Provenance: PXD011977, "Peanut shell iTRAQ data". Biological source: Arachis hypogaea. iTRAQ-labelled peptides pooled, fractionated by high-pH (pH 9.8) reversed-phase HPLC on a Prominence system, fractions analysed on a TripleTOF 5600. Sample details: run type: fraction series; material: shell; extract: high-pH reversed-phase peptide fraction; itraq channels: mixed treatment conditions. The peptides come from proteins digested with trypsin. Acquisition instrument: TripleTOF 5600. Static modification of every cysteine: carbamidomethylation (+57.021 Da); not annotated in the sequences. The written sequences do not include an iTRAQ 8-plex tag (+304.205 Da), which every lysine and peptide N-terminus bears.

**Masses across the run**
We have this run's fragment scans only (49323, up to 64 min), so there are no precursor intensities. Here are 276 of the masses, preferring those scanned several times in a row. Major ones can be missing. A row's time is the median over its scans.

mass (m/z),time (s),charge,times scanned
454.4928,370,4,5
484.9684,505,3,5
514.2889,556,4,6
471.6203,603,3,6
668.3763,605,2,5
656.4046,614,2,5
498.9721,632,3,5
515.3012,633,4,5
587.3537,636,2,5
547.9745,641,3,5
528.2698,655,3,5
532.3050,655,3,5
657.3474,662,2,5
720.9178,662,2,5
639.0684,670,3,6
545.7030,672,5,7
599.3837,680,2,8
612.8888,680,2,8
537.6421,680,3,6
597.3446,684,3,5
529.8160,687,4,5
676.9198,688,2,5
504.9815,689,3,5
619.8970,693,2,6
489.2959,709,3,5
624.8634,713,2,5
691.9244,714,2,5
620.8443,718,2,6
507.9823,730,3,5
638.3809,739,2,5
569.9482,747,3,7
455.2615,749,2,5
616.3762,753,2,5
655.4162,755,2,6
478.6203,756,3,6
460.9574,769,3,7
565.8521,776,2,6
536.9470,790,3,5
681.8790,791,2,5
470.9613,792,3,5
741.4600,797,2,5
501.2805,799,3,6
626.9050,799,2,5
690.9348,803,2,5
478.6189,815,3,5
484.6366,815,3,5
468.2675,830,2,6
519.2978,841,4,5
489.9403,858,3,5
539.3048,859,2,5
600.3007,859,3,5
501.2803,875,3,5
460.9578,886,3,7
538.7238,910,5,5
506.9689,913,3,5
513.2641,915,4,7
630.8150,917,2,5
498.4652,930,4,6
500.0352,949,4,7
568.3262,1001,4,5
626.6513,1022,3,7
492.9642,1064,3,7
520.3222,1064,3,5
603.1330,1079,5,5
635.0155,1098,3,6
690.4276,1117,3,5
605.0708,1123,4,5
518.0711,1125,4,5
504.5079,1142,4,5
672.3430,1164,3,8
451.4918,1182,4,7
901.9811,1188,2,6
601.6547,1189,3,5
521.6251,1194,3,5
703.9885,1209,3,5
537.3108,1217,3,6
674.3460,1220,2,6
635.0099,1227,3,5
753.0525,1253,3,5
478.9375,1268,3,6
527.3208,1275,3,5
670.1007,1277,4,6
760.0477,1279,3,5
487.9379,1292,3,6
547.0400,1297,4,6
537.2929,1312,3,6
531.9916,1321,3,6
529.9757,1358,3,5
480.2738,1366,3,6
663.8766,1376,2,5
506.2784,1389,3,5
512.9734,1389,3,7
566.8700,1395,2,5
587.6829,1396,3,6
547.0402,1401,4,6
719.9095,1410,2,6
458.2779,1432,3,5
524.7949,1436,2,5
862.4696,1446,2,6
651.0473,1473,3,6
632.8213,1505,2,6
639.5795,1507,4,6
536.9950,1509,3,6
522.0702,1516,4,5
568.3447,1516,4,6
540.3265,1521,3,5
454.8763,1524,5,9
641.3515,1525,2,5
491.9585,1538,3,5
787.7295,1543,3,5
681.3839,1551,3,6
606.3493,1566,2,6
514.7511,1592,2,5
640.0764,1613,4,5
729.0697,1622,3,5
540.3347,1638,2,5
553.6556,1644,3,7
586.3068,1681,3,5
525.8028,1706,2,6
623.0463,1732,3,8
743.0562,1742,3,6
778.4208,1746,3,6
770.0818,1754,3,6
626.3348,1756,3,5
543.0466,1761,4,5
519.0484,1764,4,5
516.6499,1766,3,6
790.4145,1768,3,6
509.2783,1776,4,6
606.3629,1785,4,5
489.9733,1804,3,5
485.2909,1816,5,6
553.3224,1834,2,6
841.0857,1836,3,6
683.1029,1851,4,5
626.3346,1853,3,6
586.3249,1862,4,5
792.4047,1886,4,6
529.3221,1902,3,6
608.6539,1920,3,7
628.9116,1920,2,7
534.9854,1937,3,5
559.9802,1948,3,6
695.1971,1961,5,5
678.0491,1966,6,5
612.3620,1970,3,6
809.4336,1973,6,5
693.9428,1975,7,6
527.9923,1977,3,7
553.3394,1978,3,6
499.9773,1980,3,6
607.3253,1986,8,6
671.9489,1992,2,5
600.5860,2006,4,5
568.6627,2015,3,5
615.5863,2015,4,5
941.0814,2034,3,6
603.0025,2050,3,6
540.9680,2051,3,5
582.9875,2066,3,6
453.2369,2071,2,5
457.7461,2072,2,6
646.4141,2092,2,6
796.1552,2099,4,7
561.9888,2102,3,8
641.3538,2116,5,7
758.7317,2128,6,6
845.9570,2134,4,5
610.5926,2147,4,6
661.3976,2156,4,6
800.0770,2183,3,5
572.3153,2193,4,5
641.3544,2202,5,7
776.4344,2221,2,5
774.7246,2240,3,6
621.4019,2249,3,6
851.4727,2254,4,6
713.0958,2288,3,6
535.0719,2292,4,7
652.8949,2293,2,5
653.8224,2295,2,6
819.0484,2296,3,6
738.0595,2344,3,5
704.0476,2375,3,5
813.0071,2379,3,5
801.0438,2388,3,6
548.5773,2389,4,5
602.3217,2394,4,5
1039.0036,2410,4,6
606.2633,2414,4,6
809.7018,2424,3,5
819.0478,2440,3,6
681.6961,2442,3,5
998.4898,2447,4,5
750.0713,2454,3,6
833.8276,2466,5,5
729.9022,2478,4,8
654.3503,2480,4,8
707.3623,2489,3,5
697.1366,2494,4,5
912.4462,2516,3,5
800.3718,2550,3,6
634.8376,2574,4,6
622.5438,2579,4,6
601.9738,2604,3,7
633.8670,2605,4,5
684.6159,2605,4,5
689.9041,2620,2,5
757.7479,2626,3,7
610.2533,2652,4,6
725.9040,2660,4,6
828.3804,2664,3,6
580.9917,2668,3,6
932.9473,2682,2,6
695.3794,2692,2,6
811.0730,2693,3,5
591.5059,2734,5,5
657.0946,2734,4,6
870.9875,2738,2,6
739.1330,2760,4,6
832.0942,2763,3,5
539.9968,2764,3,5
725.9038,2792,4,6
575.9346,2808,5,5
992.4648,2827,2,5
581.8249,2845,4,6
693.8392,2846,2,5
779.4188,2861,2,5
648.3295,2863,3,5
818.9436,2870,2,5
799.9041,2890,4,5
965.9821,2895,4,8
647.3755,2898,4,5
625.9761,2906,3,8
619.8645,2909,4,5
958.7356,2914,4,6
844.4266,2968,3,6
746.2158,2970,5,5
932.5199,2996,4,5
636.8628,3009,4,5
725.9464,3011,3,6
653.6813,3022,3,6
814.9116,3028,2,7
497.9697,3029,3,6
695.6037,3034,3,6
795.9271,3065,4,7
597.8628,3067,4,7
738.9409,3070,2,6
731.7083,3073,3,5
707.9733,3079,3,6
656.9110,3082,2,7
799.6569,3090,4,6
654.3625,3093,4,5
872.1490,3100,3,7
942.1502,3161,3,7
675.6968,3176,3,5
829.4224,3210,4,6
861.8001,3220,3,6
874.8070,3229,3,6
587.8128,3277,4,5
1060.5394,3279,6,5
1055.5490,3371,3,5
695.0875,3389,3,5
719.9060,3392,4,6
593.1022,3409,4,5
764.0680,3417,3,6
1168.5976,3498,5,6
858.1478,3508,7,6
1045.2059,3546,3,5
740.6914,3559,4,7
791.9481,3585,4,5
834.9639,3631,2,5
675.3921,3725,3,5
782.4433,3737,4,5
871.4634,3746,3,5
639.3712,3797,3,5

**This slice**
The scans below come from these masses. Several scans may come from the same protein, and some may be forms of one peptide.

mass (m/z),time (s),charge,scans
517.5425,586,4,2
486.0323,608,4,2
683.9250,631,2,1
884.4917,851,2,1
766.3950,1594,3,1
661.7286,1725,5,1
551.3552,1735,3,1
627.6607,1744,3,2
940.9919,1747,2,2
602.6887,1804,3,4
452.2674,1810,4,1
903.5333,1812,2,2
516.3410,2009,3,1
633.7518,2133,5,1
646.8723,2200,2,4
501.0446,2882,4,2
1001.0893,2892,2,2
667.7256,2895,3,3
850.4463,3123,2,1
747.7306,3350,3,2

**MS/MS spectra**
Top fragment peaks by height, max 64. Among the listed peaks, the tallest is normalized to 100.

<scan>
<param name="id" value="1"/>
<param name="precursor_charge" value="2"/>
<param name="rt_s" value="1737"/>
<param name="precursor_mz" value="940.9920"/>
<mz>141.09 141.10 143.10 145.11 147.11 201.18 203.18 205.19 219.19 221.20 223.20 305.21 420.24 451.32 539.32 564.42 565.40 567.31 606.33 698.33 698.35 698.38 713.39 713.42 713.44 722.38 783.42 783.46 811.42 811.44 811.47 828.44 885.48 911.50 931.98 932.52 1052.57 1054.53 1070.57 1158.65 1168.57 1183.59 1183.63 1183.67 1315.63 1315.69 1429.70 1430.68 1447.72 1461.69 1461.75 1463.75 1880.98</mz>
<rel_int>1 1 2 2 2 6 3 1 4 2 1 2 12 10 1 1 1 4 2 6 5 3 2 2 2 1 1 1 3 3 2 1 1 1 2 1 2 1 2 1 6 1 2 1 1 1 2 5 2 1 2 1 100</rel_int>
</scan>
Assignments: 420.24 b1; 451.32 y1; 539.32 a2; 567.31 b2; 698.35 b3; 713.42 y3; 722.38 y10-H2O++; 811.42 y4-NH3; 811.44 b4; 828.44 y4; 885.48 y5; 931.98 p-H2O++; 1070.57 y7; 1168.57 b8; 1183.63 y8; 1315.63 b9; 1430.68 b10; 1461.75 y10; 1880.98 p
Top candidate: DFMIQGGDFDK
Estimated probability: 99%
Protein: peptidylprolyl isomerase (Ahy_A09g041695, A0A445BDL3)

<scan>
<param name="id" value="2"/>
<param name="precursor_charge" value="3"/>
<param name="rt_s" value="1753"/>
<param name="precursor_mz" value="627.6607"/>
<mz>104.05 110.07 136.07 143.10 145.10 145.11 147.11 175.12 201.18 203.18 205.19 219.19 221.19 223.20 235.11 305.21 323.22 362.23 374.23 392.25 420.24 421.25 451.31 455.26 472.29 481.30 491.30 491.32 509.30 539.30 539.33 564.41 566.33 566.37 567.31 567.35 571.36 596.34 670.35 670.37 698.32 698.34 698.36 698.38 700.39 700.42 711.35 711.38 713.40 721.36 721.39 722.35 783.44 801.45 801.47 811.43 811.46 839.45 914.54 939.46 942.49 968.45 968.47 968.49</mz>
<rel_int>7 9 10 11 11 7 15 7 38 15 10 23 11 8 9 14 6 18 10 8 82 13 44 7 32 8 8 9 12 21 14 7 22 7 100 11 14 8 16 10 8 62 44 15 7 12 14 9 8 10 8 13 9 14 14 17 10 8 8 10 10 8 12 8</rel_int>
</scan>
The same neutral mass as scan 1, in a different charge state and at about the same time. Shared peaks include that scan's b1, b2, b3, b4, y1 and y3.
Assignments: 104.05 imm(M); 305.21 tag ion; 392.25 a1; 420.24 b1; 451.31 y1; 539.30 a2; 567.31 b2; 670.35 a3; 698.34 b3; 713.40 y3; 722.35 y10-H2O++; 783.44 a4; 811.43 b4; 942.49 y6
Top candidate: DFMIQGGDFDK
Estimated probability: 99%
Protein: peptidylprolyl isomerase (Ahy_A09g041695, A0A445BDL3)

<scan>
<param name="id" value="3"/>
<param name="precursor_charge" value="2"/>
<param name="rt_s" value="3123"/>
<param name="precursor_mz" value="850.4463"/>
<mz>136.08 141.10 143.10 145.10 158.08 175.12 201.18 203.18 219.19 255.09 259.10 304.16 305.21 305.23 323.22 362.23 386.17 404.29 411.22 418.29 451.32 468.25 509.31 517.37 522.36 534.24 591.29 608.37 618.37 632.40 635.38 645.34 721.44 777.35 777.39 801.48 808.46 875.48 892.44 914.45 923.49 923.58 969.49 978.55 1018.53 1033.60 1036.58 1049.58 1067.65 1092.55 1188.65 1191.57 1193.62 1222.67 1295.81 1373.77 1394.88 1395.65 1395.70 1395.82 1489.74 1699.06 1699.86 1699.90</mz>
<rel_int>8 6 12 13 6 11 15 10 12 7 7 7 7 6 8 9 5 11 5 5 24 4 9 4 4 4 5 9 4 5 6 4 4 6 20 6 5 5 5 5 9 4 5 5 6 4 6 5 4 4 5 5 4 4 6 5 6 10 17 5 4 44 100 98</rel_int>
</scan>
Assignments: 175.12 y1; 362.23 b1; 509.31 b2; 591.29 y5; 608.37 b3; 721.44 b4; 777.39 y6; 923.49 b6; 1191.57 y10; 1699.86 p
Top candidate: GFVISDWMGIDR
Estimated probability: 90%
Protein: beta-glucosidase (Ahy_B07g088346, A0A444YE88)

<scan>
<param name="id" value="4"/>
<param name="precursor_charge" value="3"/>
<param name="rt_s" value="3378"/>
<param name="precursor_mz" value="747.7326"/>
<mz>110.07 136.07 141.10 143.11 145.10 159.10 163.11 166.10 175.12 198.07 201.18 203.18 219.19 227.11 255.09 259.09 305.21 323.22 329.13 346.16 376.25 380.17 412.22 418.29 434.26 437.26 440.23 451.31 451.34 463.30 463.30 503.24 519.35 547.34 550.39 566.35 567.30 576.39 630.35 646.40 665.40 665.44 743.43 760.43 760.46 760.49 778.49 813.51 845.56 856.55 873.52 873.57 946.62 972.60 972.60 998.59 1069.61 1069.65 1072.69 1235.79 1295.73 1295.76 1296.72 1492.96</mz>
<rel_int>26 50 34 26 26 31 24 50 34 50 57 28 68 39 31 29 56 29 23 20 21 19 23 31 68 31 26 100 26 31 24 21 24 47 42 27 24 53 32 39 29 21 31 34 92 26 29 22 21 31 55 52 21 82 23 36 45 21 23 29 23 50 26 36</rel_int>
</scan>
Assignments: 110.07 imm(H); 136.07 imm(Y); 434.26 b1; 437.26 y5++; 451.31 y1; 550.39 y2; 665.40 y3; 873.52 y5; 972.60 y6; 1295.73 y8
Top candidate: EYWYHWVHADVK
Estimated probability: 95%
Protein: Uncharacterized protein (Ahy_A05g025276, A0A445D866)

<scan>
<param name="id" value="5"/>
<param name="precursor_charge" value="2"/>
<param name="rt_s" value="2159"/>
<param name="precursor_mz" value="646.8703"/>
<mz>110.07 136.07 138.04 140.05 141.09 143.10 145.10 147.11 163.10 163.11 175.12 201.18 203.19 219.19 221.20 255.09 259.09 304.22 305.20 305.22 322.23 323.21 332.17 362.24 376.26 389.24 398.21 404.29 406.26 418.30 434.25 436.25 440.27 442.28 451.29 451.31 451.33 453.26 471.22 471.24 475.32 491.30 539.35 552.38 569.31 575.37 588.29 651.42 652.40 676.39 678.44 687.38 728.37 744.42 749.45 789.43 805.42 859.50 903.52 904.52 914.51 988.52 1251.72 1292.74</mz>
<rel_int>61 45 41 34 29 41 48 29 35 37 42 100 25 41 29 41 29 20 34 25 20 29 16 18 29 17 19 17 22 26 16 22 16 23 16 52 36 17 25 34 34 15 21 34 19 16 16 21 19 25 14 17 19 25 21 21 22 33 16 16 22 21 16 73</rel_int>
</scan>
Assignments: 175.12 y1; 406.26 a1; 434.25 b1; 676.39 b3; 805.42 b4; 859.50 y7; 1292.74 p
Top candidate: ELEEILSR
Estimated probability: 30%
Protein: DEK-C domain-containing protein (Ahy_B10g103671, A0A444X460), if the peptide is right

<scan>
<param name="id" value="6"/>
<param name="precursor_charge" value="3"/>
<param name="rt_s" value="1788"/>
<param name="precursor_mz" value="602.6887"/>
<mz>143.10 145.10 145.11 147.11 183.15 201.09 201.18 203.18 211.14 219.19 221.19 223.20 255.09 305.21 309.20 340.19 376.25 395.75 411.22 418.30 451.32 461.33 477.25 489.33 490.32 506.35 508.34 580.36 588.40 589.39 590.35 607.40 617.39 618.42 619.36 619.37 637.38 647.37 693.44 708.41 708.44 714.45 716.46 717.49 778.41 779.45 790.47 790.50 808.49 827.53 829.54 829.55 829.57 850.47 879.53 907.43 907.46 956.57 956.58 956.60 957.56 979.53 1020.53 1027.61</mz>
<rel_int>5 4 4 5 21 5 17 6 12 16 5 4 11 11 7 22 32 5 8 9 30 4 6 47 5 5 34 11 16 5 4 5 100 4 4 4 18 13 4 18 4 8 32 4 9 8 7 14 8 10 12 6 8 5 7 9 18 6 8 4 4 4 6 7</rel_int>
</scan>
Assignments: 183.15 int. PL-CO; 201.09 int. EA; 211.14 int. PL; 305.21 tag ion; 340.19 int. PLE; 376.25 b1; 451.32 y1; 461.33 a2; 489.33 b2; 508.34 y2; 589.39 a3; 617.39 b3; 619.37 y3-H2O; 637.38 y3; 708.41 y4; 714.45 b4; 779.45 y5; 827.53 b5; 956.57 b6; 979.53 y7; 1027.61 b7
Top candidate: ALQPLEAAAEGK
Estimated probability: 99%
Protein: ATP-dependent Clp protease proteolytic subunit (DS421_19g648760, A0A6B9V8I4)
Looks chimeric with: LAVQLVAGGSGVK (3+, m/z 603.05): 588.40 b3; 607.40 y3; 716.46 b4; 829.54 b5

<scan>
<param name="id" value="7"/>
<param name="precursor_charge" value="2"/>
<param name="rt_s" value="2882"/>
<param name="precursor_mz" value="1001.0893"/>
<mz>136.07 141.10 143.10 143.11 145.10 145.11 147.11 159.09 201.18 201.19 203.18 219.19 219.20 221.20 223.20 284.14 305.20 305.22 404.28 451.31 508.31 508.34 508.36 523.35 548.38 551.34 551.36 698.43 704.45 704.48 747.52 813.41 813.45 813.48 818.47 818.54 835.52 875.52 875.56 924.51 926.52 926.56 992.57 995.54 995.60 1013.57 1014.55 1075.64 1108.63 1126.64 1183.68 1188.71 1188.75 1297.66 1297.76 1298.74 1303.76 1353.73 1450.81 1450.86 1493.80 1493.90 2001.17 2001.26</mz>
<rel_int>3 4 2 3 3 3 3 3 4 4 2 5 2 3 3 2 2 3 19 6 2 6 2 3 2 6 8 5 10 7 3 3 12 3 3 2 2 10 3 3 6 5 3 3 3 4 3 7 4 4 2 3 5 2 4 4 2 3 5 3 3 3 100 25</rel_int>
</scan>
Assignments: 404.28 b1; 451.31 y1; 508.34 y2; 523.35 a2; 551.36 b2; 698.43 b3; 704.45 y4; 813.45 b4; 875.52 y6; 926.52 b5; 992.57 p-NH3++; 995.54 b6-H2O; 1013.57 b6; 1075.64 y8; 1108.63 b7-H2O; 1126.64 b7; 1183.68 b8; 1188.71 y9; 1303.76 y10; 1450.81 y11; 1493.80 b11; 2001.17 p
Top candidate: VFFDISIGNPVGK
Estimated probability: 99%
Protein: peptidylprolyl isomerase (Ahy_A09g041695, A0A445BDL3)

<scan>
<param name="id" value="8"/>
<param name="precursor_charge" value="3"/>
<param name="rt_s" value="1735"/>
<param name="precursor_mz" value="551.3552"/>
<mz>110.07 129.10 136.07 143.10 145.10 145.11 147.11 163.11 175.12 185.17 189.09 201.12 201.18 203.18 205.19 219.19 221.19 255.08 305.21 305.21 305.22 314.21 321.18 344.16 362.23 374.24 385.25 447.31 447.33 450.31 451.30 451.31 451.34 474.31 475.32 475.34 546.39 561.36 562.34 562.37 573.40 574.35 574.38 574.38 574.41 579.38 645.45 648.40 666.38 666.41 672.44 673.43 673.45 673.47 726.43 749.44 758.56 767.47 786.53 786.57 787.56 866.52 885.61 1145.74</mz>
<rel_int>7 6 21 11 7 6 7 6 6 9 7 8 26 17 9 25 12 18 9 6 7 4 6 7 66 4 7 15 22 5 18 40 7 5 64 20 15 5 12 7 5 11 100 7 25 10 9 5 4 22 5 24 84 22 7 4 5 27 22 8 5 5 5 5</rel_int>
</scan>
Assignments: 189.09 int. TS; 305.21 tag ion; 362.23 b1; 447.33 a2; 451.31 y1; 475.32 b2; 546.39 a3; 574.38 b3; 579.38 y2; 645.45 a4; 648.40 y3-H2O; 666.41 y3; 673.45 b4; 749.44 y4-H2O; 767.47 y4; 786.53 b5; 866.52 y5; 885.61 b6
Top candidate: GIVVLVTSQK
Estimated probability: 99%
Protein: UPF0603 protein (Ahy_B09g096649, A0A444XLM2)

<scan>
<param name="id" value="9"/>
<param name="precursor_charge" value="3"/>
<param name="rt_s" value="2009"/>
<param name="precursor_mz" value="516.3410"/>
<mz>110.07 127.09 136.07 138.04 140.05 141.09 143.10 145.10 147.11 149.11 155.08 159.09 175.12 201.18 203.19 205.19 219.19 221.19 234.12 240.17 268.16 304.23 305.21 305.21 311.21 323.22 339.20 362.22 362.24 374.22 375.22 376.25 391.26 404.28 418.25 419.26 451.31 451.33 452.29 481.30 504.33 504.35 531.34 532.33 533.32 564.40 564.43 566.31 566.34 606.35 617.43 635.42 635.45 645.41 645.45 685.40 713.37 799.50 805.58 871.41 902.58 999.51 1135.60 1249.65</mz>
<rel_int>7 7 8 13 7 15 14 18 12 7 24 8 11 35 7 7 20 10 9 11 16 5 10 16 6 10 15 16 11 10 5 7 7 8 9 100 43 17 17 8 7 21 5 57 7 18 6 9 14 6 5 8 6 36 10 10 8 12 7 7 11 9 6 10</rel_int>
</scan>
Assignments: 268.16 int. LPG; 305.21 tag ion; 419.26 b1; 451.31 y1; 532.33 b2; 564.40 y2; 617.43 a3; 635.42 y3; 645.41 b3; 902.58 y6
Top candidate: NILPGLALK
Estimated probability: 99%
Protein: Protein TRIGALACTOSYLDIACYLGLYCEROL 4 (Ahy_A04g020621, A0A445DI58)

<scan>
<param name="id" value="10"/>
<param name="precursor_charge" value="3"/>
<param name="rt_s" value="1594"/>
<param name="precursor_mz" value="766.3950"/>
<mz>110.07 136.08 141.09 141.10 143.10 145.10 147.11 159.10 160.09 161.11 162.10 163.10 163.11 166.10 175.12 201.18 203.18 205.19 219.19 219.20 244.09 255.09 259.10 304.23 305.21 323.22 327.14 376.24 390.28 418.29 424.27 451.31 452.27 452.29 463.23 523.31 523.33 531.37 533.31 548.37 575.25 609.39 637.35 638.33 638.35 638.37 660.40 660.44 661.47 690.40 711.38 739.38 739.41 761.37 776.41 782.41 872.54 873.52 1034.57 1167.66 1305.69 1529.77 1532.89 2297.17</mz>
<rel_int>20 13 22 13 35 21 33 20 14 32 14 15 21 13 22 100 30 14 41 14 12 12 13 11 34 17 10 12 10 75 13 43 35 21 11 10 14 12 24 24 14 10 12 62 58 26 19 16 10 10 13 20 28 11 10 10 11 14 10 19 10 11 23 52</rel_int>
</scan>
Assignments: 305.21 tag ion; 418.29 b1; 451.31 y1; 533.31 b2; 609.39 y3; 761.37 y10++; 776.41 b4; 1034.57 y6; 1305.69 y8; 2297.17 p
Top candidate: IN(+0.98)QDTDRDFFMSAK
Estimated probability: 65%
Protein: ATP-dependent Clp protease proteolytic subunit (DS421_19g648760, A0A6B9V8I4), if the peptide is right

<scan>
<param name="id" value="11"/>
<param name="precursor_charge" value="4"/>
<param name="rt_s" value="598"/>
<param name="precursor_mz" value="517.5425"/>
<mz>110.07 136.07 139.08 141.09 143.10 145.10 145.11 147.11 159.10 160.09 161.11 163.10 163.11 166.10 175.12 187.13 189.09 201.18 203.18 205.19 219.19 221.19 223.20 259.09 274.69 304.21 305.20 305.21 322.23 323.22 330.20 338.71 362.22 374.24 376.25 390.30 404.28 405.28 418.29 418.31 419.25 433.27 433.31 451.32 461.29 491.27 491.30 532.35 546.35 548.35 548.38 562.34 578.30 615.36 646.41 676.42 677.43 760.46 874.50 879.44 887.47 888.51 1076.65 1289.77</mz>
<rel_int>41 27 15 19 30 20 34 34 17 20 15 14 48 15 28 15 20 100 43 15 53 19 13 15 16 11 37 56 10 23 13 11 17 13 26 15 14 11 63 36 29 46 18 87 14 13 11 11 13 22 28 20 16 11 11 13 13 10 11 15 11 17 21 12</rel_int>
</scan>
Assignments: 110.07 imm(H); 274.69 y2++; 323.22 y3++; 419.25 b1; 451.32 y1; 532.35 b2; 548.38 y2; 888.51 y6
Top candidate: NLAPHREGGGEPPK
Estimated probability: 90%
Protein: Superoxide dismutase (Ahy_A10g048729, A0A445B5S3)

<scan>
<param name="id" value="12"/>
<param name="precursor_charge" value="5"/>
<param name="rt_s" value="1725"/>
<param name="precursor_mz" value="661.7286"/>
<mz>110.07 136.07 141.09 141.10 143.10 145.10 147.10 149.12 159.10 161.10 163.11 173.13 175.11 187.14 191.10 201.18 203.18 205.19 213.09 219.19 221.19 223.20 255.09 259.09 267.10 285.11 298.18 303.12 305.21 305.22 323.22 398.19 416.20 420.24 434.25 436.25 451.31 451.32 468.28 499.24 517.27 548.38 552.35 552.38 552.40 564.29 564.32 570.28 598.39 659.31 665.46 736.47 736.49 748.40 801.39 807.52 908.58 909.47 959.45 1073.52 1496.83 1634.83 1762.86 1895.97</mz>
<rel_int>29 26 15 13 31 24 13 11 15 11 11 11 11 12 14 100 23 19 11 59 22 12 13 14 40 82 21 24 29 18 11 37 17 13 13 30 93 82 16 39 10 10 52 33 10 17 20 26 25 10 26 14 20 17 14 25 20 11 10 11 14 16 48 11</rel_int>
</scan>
Assignments: 110.07 imm(H); 136.07 imm(Y); 436.25 b1; 451.32 y1; 564.32 b2; 598.39 y2; 959.45 b5; 1634.83 b8
Top candidate: MQHEENKEEMYMQENFFK
Estimated probability: 90%
Protein: XS domain-containing protein (Ahy_B02g058711, A0A445AFA0)

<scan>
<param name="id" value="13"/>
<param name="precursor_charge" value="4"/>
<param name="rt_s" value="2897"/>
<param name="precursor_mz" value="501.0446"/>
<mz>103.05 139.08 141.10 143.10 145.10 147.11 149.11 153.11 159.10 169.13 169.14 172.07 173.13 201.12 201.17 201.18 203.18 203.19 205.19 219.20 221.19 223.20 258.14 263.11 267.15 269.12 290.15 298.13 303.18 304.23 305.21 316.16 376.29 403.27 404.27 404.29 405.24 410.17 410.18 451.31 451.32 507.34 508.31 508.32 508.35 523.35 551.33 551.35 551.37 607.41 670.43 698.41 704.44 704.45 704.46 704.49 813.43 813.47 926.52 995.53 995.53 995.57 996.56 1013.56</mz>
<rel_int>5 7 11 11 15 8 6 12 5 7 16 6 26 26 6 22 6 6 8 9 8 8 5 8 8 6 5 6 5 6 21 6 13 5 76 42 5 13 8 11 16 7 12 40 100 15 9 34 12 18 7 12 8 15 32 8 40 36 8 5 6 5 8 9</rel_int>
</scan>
Same neutral mass as scan 7, at another charge and at about the same time. The peaks in common include scan 7's b1, b3, b5, b6, y2 and y4.
Assignments: 269.12 int. GNP; 376.29 a1; 404.27 b1; 451.32 y1; 508.35 y2; 523.35 a2; 551.35 b2; 607.41 y3; 670.43 a3; 698.41 b3; 704.46 y4; 926.52 b5; 995.53 b6-H2O; 1013.56 b6
Top candidate: VFFDISIGNPVGK
Estimated probability: 99%
Protein: peptidylprolyl isomerase (Ahy_A09g041695, A0A445BDL3)

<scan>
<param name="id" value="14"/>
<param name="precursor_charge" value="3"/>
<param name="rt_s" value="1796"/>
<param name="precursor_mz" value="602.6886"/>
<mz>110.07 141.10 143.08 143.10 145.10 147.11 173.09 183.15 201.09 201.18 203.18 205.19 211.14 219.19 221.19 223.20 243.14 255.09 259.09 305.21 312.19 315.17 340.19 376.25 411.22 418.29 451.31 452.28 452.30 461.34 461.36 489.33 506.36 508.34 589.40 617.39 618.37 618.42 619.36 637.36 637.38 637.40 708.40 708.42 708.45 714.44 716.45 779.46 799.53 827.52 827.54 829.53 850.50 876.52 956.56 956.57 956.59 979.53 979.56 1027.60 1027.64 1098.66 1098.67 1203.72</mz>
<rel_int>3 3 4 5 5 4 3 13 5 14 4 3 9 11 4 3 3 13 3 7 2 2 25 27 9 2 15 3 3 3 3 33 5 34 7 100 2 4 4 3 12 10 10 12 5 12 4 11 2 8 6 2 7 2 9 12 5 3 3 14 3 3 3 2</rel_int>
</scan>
Same precursor as scan 6 and at about the same time. Recurring here: that scan's b6, b7, y1, y2, y3, y4, y5 and y7.
Assignments: 143.08 int. AA; 173.09 int. EA-CO; 183.15 int. PL-CO; 201.09 int. EA; 211.14 int. PL; 243.14 int. LE; 305.21 tag ion; 340.19 int. PLE; 376.25 b1; 411.22 int. PLEA; 451.31 y1; 461.34 a2; 489.33 b2; 508.34 y2; 589.40 a3; 617.39 b3; 619.36 y3-H2O; 637.38 y3; 708.42 y4; 714.44 b4; 779.46 y5; 799.53 a5; 827.52 b5; 850.50 y6; 956.57 b6; 979.53 y7; 1027.60 b7; 1098.66 b8
Top candidate: ALQPLEAAAEGK
Estimated probability: 99%
Protein: ATP-dependent Clp protease proteolytic subunit (DS421_19g648760, A0A6B9V8I4)

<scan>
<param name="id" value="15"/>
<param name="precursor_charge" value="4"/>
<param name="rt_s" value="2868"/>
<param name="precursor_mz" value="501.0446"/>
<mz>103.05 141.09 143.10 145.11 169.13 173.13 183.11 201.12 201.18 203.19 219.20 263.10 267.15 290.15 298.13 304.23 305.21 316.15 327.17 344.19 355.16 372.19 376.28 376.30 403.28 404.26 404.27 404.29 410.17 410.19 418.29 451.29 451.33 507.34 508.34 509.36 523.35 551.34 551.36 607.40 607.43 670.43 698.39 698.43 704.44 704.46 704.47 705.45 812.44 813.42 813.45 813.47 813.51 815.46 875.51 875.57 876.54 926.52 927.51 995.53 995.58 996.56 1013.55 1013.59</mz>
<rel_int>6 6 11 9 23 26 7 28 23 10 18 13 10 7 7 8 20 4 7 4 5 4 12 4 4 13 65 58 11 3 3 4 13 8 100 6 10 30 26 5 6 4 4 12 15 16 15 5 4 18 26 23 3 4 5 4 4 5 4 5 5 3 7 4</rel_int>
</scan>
The same precursor as scan 13 and at about the same time. Recurring here: that scan's b1, b2, b5, b6, y1, y2, y3 and y4.
Assignments: 305.21 tag ion; 376.28 a1; 404.27 b1; 410.17 int. FFD; 451.33 y1; 508.34 y2; 523.35 a2; 551.34 b2; 607.40 y3; 670.43 a3; 698.43 b3; 704.46 y4; 813.45 b4; 875.51 y6; 926.52 b5; 995.53 b6-H2O; 1013.55 b6
Top candidate: VFFDISIGNPVGK
Estimated probability: 99%
Protein: peptidylprolyl isomerase (Ahy_A09g041695, A0A445BDL3)

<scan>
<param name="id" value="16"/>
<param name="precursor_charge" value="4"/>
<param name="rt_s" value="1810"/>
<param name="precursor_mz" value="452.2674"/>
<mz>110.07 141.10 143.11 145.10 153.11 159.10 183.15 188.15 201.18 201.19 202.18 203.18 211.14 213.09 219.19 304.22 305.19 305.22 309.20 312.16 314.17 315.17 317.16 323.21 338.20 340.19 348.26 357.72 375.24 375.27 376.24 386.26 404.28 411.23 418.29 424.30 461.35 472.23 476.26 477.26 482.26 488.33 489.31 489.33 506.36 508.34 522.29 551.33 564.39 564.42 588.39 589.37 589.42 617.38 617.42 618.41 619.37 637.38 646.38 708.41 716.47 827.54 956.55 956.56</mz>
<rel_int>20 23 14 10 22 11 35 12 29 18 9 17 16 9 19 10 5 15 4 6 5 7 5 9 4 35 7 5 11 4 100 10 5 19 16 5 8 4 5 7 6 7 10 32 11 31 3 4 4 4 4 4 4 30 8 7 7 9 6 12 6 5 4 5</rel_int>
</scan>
Same neutral mass as scan 14, in a different charge state and at about the same time. Recurring here: scan 14's b1, b2, b3, b5, b6, y2, y3 and y4.
Assignments: 314.17 int. LEA; 348.26 a1; 376.24 b1; 482.26 int. PLEAA; 489.33 b2; 508.34 y2; 617.38 b3; 619.37 y3-H2O; 637.38 y3; 708.41 y4; 827.54 b5; 956.56 b6
Top candidate: ALQPLEAAAEGK
Estimated probability: 99%
Protein: ATP-dependent Clp protease proteolytic subunit (DS421_19g648760, A0A6B9V8I4)

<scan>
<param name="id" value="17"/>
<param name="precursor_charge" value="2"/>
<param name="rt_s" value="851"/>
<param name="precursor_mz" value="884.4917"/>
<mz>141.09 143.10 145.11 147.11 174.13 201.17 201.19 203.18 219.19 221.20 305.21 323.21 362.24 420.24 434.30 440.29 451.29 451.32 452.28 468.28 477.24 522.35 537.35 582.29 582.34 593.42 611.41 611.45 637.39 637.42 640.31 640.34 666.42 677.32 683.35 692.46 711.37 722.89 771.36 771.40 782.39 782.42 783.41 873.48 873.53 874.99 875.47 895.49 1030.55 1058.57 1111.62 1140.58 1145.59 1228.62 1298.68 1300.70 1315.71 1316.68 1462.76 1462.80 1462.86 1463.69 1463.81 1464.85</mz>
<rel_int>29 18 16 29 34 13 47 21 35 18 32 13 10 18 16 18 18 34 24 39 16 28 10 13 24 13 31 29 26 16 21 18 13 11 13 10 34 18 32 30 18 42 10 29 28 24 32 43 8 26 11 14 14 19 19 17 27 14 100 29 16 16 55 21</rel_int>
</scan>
Assignments: 305.21 tag ion; 434.30 y1-NH3; 440.29 a1; 451.32 y1; 468.28 b1; 522.35 y2; 711.37 b3; 782.39 b4; 875.47 p-H2O++; 895.49 b5; 1145.59 b7; 1228.62 b8-H2O; 1300.70 y9
Top candidate: YNEAIYSTAK
Estimated probability: 99%
Protein: UPF0603 protein (Ahy_B09g096649, A0A444XLM2)

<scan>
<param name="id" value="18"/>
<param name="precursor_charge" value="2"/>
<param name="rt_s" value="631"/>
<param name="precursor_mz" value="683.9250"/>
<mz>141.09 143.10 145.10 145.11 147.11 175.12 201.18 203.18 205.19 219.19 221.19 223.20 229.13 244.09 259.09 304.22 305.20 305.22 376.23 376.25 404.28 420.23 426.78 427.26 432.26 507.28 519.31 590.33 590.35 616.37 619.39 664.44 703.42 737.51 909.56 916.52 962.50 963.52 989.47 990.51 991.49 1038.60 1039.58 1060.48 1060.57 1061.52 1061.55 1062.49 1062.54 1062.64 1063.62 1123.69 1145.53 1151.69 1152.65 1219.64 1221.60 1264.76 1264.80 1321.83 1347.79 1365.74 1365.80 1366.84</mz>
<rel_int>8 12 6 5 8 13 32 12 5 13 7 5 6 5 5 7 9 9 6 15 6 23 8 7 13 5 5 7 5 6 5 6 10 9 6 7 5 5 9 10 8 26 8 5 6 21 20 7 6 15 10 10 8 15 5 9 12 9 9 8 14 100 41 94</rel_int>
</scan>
Assignments: 305.22 tag ion; 519.31 b2; 590.35 b3; 664.44 y3; 703.42 b4
Top candidate: DVALVNK
Estimated probability: 40%
Protein: Fungal lipase-type domain-containing protein (Ahy_B06g079907, A0A444YGN1), if the peptide is right

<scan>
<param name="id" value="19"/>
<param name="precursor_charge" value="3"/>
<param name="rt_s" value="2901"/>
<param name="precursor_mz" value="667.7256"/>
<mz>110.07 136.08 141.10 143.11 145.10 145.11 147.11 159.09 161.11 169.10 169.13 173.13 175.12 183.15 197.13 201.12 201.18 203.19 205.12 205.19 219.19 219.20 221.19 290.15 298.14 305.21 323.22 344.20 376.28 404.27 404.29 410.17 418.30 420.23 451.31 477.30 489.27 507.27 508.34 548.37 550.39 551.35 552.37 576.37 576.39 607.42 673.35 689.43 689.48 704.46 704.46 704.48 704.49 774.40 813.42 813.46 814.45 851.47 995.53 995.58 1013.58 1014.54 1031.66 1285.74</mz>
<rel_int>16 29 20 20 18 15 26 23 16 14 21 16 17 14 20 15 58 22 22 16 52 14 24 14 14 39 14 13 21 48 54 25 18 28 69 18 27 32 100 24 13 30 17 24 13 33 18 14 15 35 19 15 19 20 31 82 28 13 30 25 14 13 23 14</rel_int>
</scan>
The same neutral mass as scan 13, in a different charge state and at about the same time. Shared peaks include scan 13's b2, b6, y1, y2, y3 and y4.
Assignments: 376.28 a1; 404.29 b1; 410.17 int. FFD; 451.31 y1; 508.34 y2; 551.35 b2; 607.42 y3; 704.46 y4; 813.46 b4; 995.58 b6-H2O; 1013.58 b6; 1285.74 y10-H2O
Top candidate: VFFDISIGNPVGK
Estimated probability: 99%
Protein: peptidylprolyl isomerase (Ahy_A09g041695, A0A445BDL3)

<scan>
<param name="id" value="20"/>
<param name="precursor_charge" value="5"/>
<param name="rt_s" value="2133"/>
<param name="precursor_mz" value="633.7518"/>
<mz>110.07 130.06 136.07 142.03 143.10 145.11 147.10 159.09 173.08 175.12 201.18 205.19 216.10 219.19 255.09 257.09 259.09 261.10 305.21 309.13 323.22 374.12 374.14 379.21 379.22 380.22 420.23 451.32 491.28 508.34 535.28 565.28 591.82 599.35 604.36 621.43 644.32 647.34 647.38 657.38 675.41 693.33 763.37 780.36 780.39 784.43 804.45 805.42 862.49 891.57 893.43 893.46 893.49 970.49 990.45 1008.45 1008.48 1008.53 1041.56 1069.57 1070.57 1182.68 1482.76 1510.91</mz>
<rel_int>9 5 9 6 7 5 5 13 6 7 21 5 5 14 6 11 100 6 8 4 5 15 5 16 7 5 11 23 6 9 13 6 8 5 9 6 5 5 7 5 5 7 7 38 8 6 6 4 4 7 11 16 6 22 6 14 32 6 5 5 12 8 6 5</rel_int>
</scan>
Assignments: 110.07 imm(H); 159.09 imm(W); 305.21 tag ion; 420.23 b1; 451.32 y1; 508.34 y2; 535.28 b7++; 591.82 b8++; 621.43 y3; 647.38 b3; 784.43 b4; 891.57 y6; 970.49 b6; 1069.57 b7; 1482.76 b10; 1510.91 y12
Top candidate: DINHGEVIWNTAVVIGNHGNVIGK
Estimated probability: 99%
Protein: Beta-ureidopropionase (Ahy_A03g011825, A0A445DRU5)

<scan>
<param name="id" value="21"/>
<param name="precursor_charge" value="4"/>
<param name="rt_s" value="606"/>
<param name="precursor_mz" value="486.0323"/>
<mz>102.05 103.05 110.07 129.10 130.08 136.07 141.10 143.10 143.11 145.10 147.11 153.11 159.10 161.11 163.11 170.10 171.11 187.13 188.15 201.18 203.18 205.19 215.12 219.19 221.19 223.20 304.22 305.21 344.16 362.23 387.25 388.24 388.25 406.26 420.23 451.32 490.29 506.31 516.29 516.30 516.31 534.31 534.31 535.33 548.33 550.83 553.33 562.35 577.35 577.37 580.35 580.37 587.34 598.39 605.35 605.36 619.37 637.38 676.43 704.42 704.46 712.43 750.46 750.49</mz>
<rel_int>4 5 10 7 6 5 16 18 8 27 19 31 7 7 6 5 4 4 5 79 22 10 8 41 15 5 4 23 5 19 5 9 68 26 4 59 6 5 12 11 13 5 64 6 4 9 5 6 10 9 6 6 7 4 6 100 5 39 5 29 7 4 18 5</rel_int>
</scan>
Assignments: 102.05 imm(E); 305.21 tag ion; 406.26 b1; 451.32 y1; 550.83 b4++; 553.33 b2; 580.37 y2-H2O; 598.39 y2; 712.43 y3
Top candidate: TFKDENFK
Estimated probability: 90%
Protein: peptidylprolyl isomerase (Ahy_A09g041695, A0A445BDL3)
Looks chimeric with: TQAVLGEK (3+, m/z 485.30): 534.31 b2; 605.35 b3; 637.38 y3; 704.42 b4; 750.46 y4

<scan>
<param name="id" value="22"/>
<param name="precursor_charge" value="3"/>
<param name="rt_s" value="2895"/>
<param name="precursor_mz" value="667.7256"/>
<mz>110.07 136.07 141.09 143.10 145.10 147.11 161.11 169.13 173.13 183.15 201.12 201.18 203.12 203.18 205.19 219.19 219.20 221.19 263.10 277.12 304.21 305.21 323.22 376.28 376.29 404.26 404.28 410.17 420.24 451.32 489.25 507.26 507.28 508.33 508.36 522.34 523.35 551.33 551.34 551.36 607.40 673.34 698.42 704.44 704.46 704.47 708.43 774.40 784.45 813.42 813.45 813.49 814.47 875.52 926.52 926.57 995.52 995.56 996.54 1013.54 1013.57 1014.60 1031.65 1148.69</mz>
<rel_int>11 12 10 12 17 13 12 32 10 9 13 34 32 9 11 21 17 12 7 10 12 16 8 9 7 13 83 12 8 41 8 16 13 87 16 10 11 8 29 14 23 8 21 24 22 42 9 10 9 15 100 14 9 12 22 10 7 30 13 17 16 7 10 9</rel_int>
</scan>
The same precursor as scan 19 and at about the same time. Recurring here: that scan's b1, b2, b4, b6, y1, y2 and y4.
Assignments: 263.10 int. FD; 304.21 y3++; 376.29 a1; 404.28 b1; 410.17 int. FFD; 451.32 y1; 508.33 y2; 523.35 a2; 551.34 b2; 607.40 y3; 698.42 b3; 704.46 y4; 813.45 b4; 875.52 y6; 926.52 b5; 995.56 b6-H2O; 1013.57 b6
Top candidate: VFFDISIGNPVGK
Estimated probability: 99%
Protein: peptidylprolyl isomerase (Ahy_A09g041695, A0A445BDL3)

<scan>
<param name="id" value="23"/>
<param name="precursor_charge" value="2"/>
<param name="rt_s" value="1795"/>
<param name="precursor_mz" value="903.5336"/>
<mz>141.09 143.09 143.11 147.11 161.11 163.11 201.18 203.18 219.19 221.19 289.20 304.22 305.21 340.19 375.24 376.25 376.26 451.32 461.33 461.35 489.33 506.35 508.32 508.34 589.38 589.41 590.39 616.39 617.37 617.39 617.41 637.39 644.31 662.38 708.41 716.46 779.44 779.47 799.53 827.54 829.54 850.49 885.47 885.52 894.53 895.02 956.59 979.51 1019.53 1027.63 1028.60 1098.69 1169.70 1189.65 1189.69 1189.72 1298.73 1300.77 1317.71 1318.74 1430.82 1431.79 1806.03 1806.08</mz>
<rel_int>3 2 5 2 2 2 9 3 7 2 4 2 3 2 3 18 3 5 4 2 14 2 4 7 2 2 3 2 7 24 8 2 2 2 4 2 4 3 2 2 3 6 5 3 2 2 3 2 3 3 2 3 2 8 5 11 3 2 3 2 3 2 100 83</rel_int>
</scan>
Same neutral mass as scan 6, in a different charge state and at about the same time. Shared peaks include that scan's b2, b3, b5, y1, y2, y3, y4 and y5.
Assignments: 305.21 tag ion; 340.19 int. PLE; 376.25 b1; 451.32 y1; 461.33 a2; 489.33 b2; 508.34 y2; 617.39 b3; 637.39 y3; 708.41 y4; 779.47 y5; 799.53 a5; 827.54 b5; 850.49 y6; 894.53 p-H2O++; 895.02 p-NH3++; 1169.70 b9; 1189.69 y9; 1298.73 b10; 1317.71 y10; 1430.82 y11
Top candidate: ALQPLEAAAEGK
Estimated probability: 99%
Protein: ATP-dependent Clp protease proteolytic subunit (DS421_19g648760, A0A6B9V8I4)

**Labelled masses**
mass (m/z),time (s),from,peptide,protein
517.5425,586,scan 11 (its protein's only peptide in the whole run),NLAPHREGGGEPPK,Superoxide dismutase (A0A445B5S3) (rests on one peptide)
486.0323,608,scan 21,TFKDENFK,peptidylprolyl isomerase (A0A445BDL3)
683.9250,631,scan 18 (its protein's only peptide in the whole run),DVALVNK (only a guess),"Fungal lipase-type domain-containing protein (A0A444YGN1), if the peptide is right (rests on one peptide)"
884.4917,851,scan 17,YNEAIYSTAK,UPF0603 protein (A0A444XLM2)
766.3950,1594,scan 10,IN(+0.98)QDTDRDFFMSAK (uncertain),"ATP-dependent Clp protease proteolytic subunit (A0A6B9V8I4), if the peptide is right"
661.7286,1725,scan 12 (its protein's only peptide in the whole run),MQHEENKEEMYMQENFFK,XS domain-containing protein (A0A445AFA0) (rests on one peptide)
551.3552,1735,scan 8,GIVVLVTSQK,UPF0603 protein (A0A444XLM2)
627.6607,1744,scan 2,DFMIQGGDFDK,peptidylprolyl isomerase (A0A445BDL3)
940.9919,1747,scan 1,DFMIQGGDFDK,peptidylprolyl isomerase (A0A445BDL3)
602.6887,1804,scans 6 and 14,ALQPLEAAAEGK,ATP-dependent Clp protease proteolytic subunit (A0A6B9V8I4)
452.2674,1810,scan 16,ALQPLEAAAEGK,ATP-dependent Clp protease proteolytic subunit (A0A6B9V8I4)
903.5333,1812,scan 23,ALQPLEAAAEGK,ATP-dependent Clp protease proteolytic subunit (A0A6B9V8I4)
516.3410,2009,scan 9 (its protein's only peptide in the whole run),NILPGLALK,Protein TRIGALACTOSYLDIACYLGLYCEROL 4 (A0A445DI58) (rests on one peptide)
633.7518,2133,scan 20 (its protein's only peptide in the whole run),DINHGEVIWNTAVVIGNHGNVIGK,Beta-ureidopropionase (A0A445DRU5) (rests on one peptide)
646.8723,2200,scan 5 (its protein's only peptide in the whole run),ELEEILSR (only a guess),"DEK-C domain-containing protein (A0A444X460), if the peptide is right (rests on one peptide)"
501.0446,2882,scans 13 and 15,VFFDISIGNPVGK,peptidylprolyl isomerase (A0A445BDL3)
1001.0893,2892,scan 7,VFFDISIGNPVGK,peptidylprolyl isomerase (A0A445BDL3)
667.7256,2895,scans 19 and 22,VFFDISIGNPVGK,peptidylprolyl isomerase (A0A445BDL3)
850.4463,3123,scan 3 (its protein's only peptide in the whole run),GFVISDWMGIDR,beta-glucosidase (A0A444YE88) (rests on one peptide)
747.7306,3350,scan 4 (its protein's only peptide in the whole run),EYWYHWVHADVK,Uncharacterized protein (A0A445D866) (rests on one peptide)

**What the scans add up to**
- Scans 1, 2, 7, 13, 15, 19, 21 and 22: 3 peptides of peptidylprolyl isomerase (Ahy_A09g041695, A0A445BDL3). These scans cover residues 559-571, 615-625 and 638-645 of its 967 residues.
- Scans 8 and 17: 2 peptides of UPF0603 protein (Ahy_B09g096649, A0A444XLM2). These scans cover residues 172-181 and 217-226 of its 291 residues.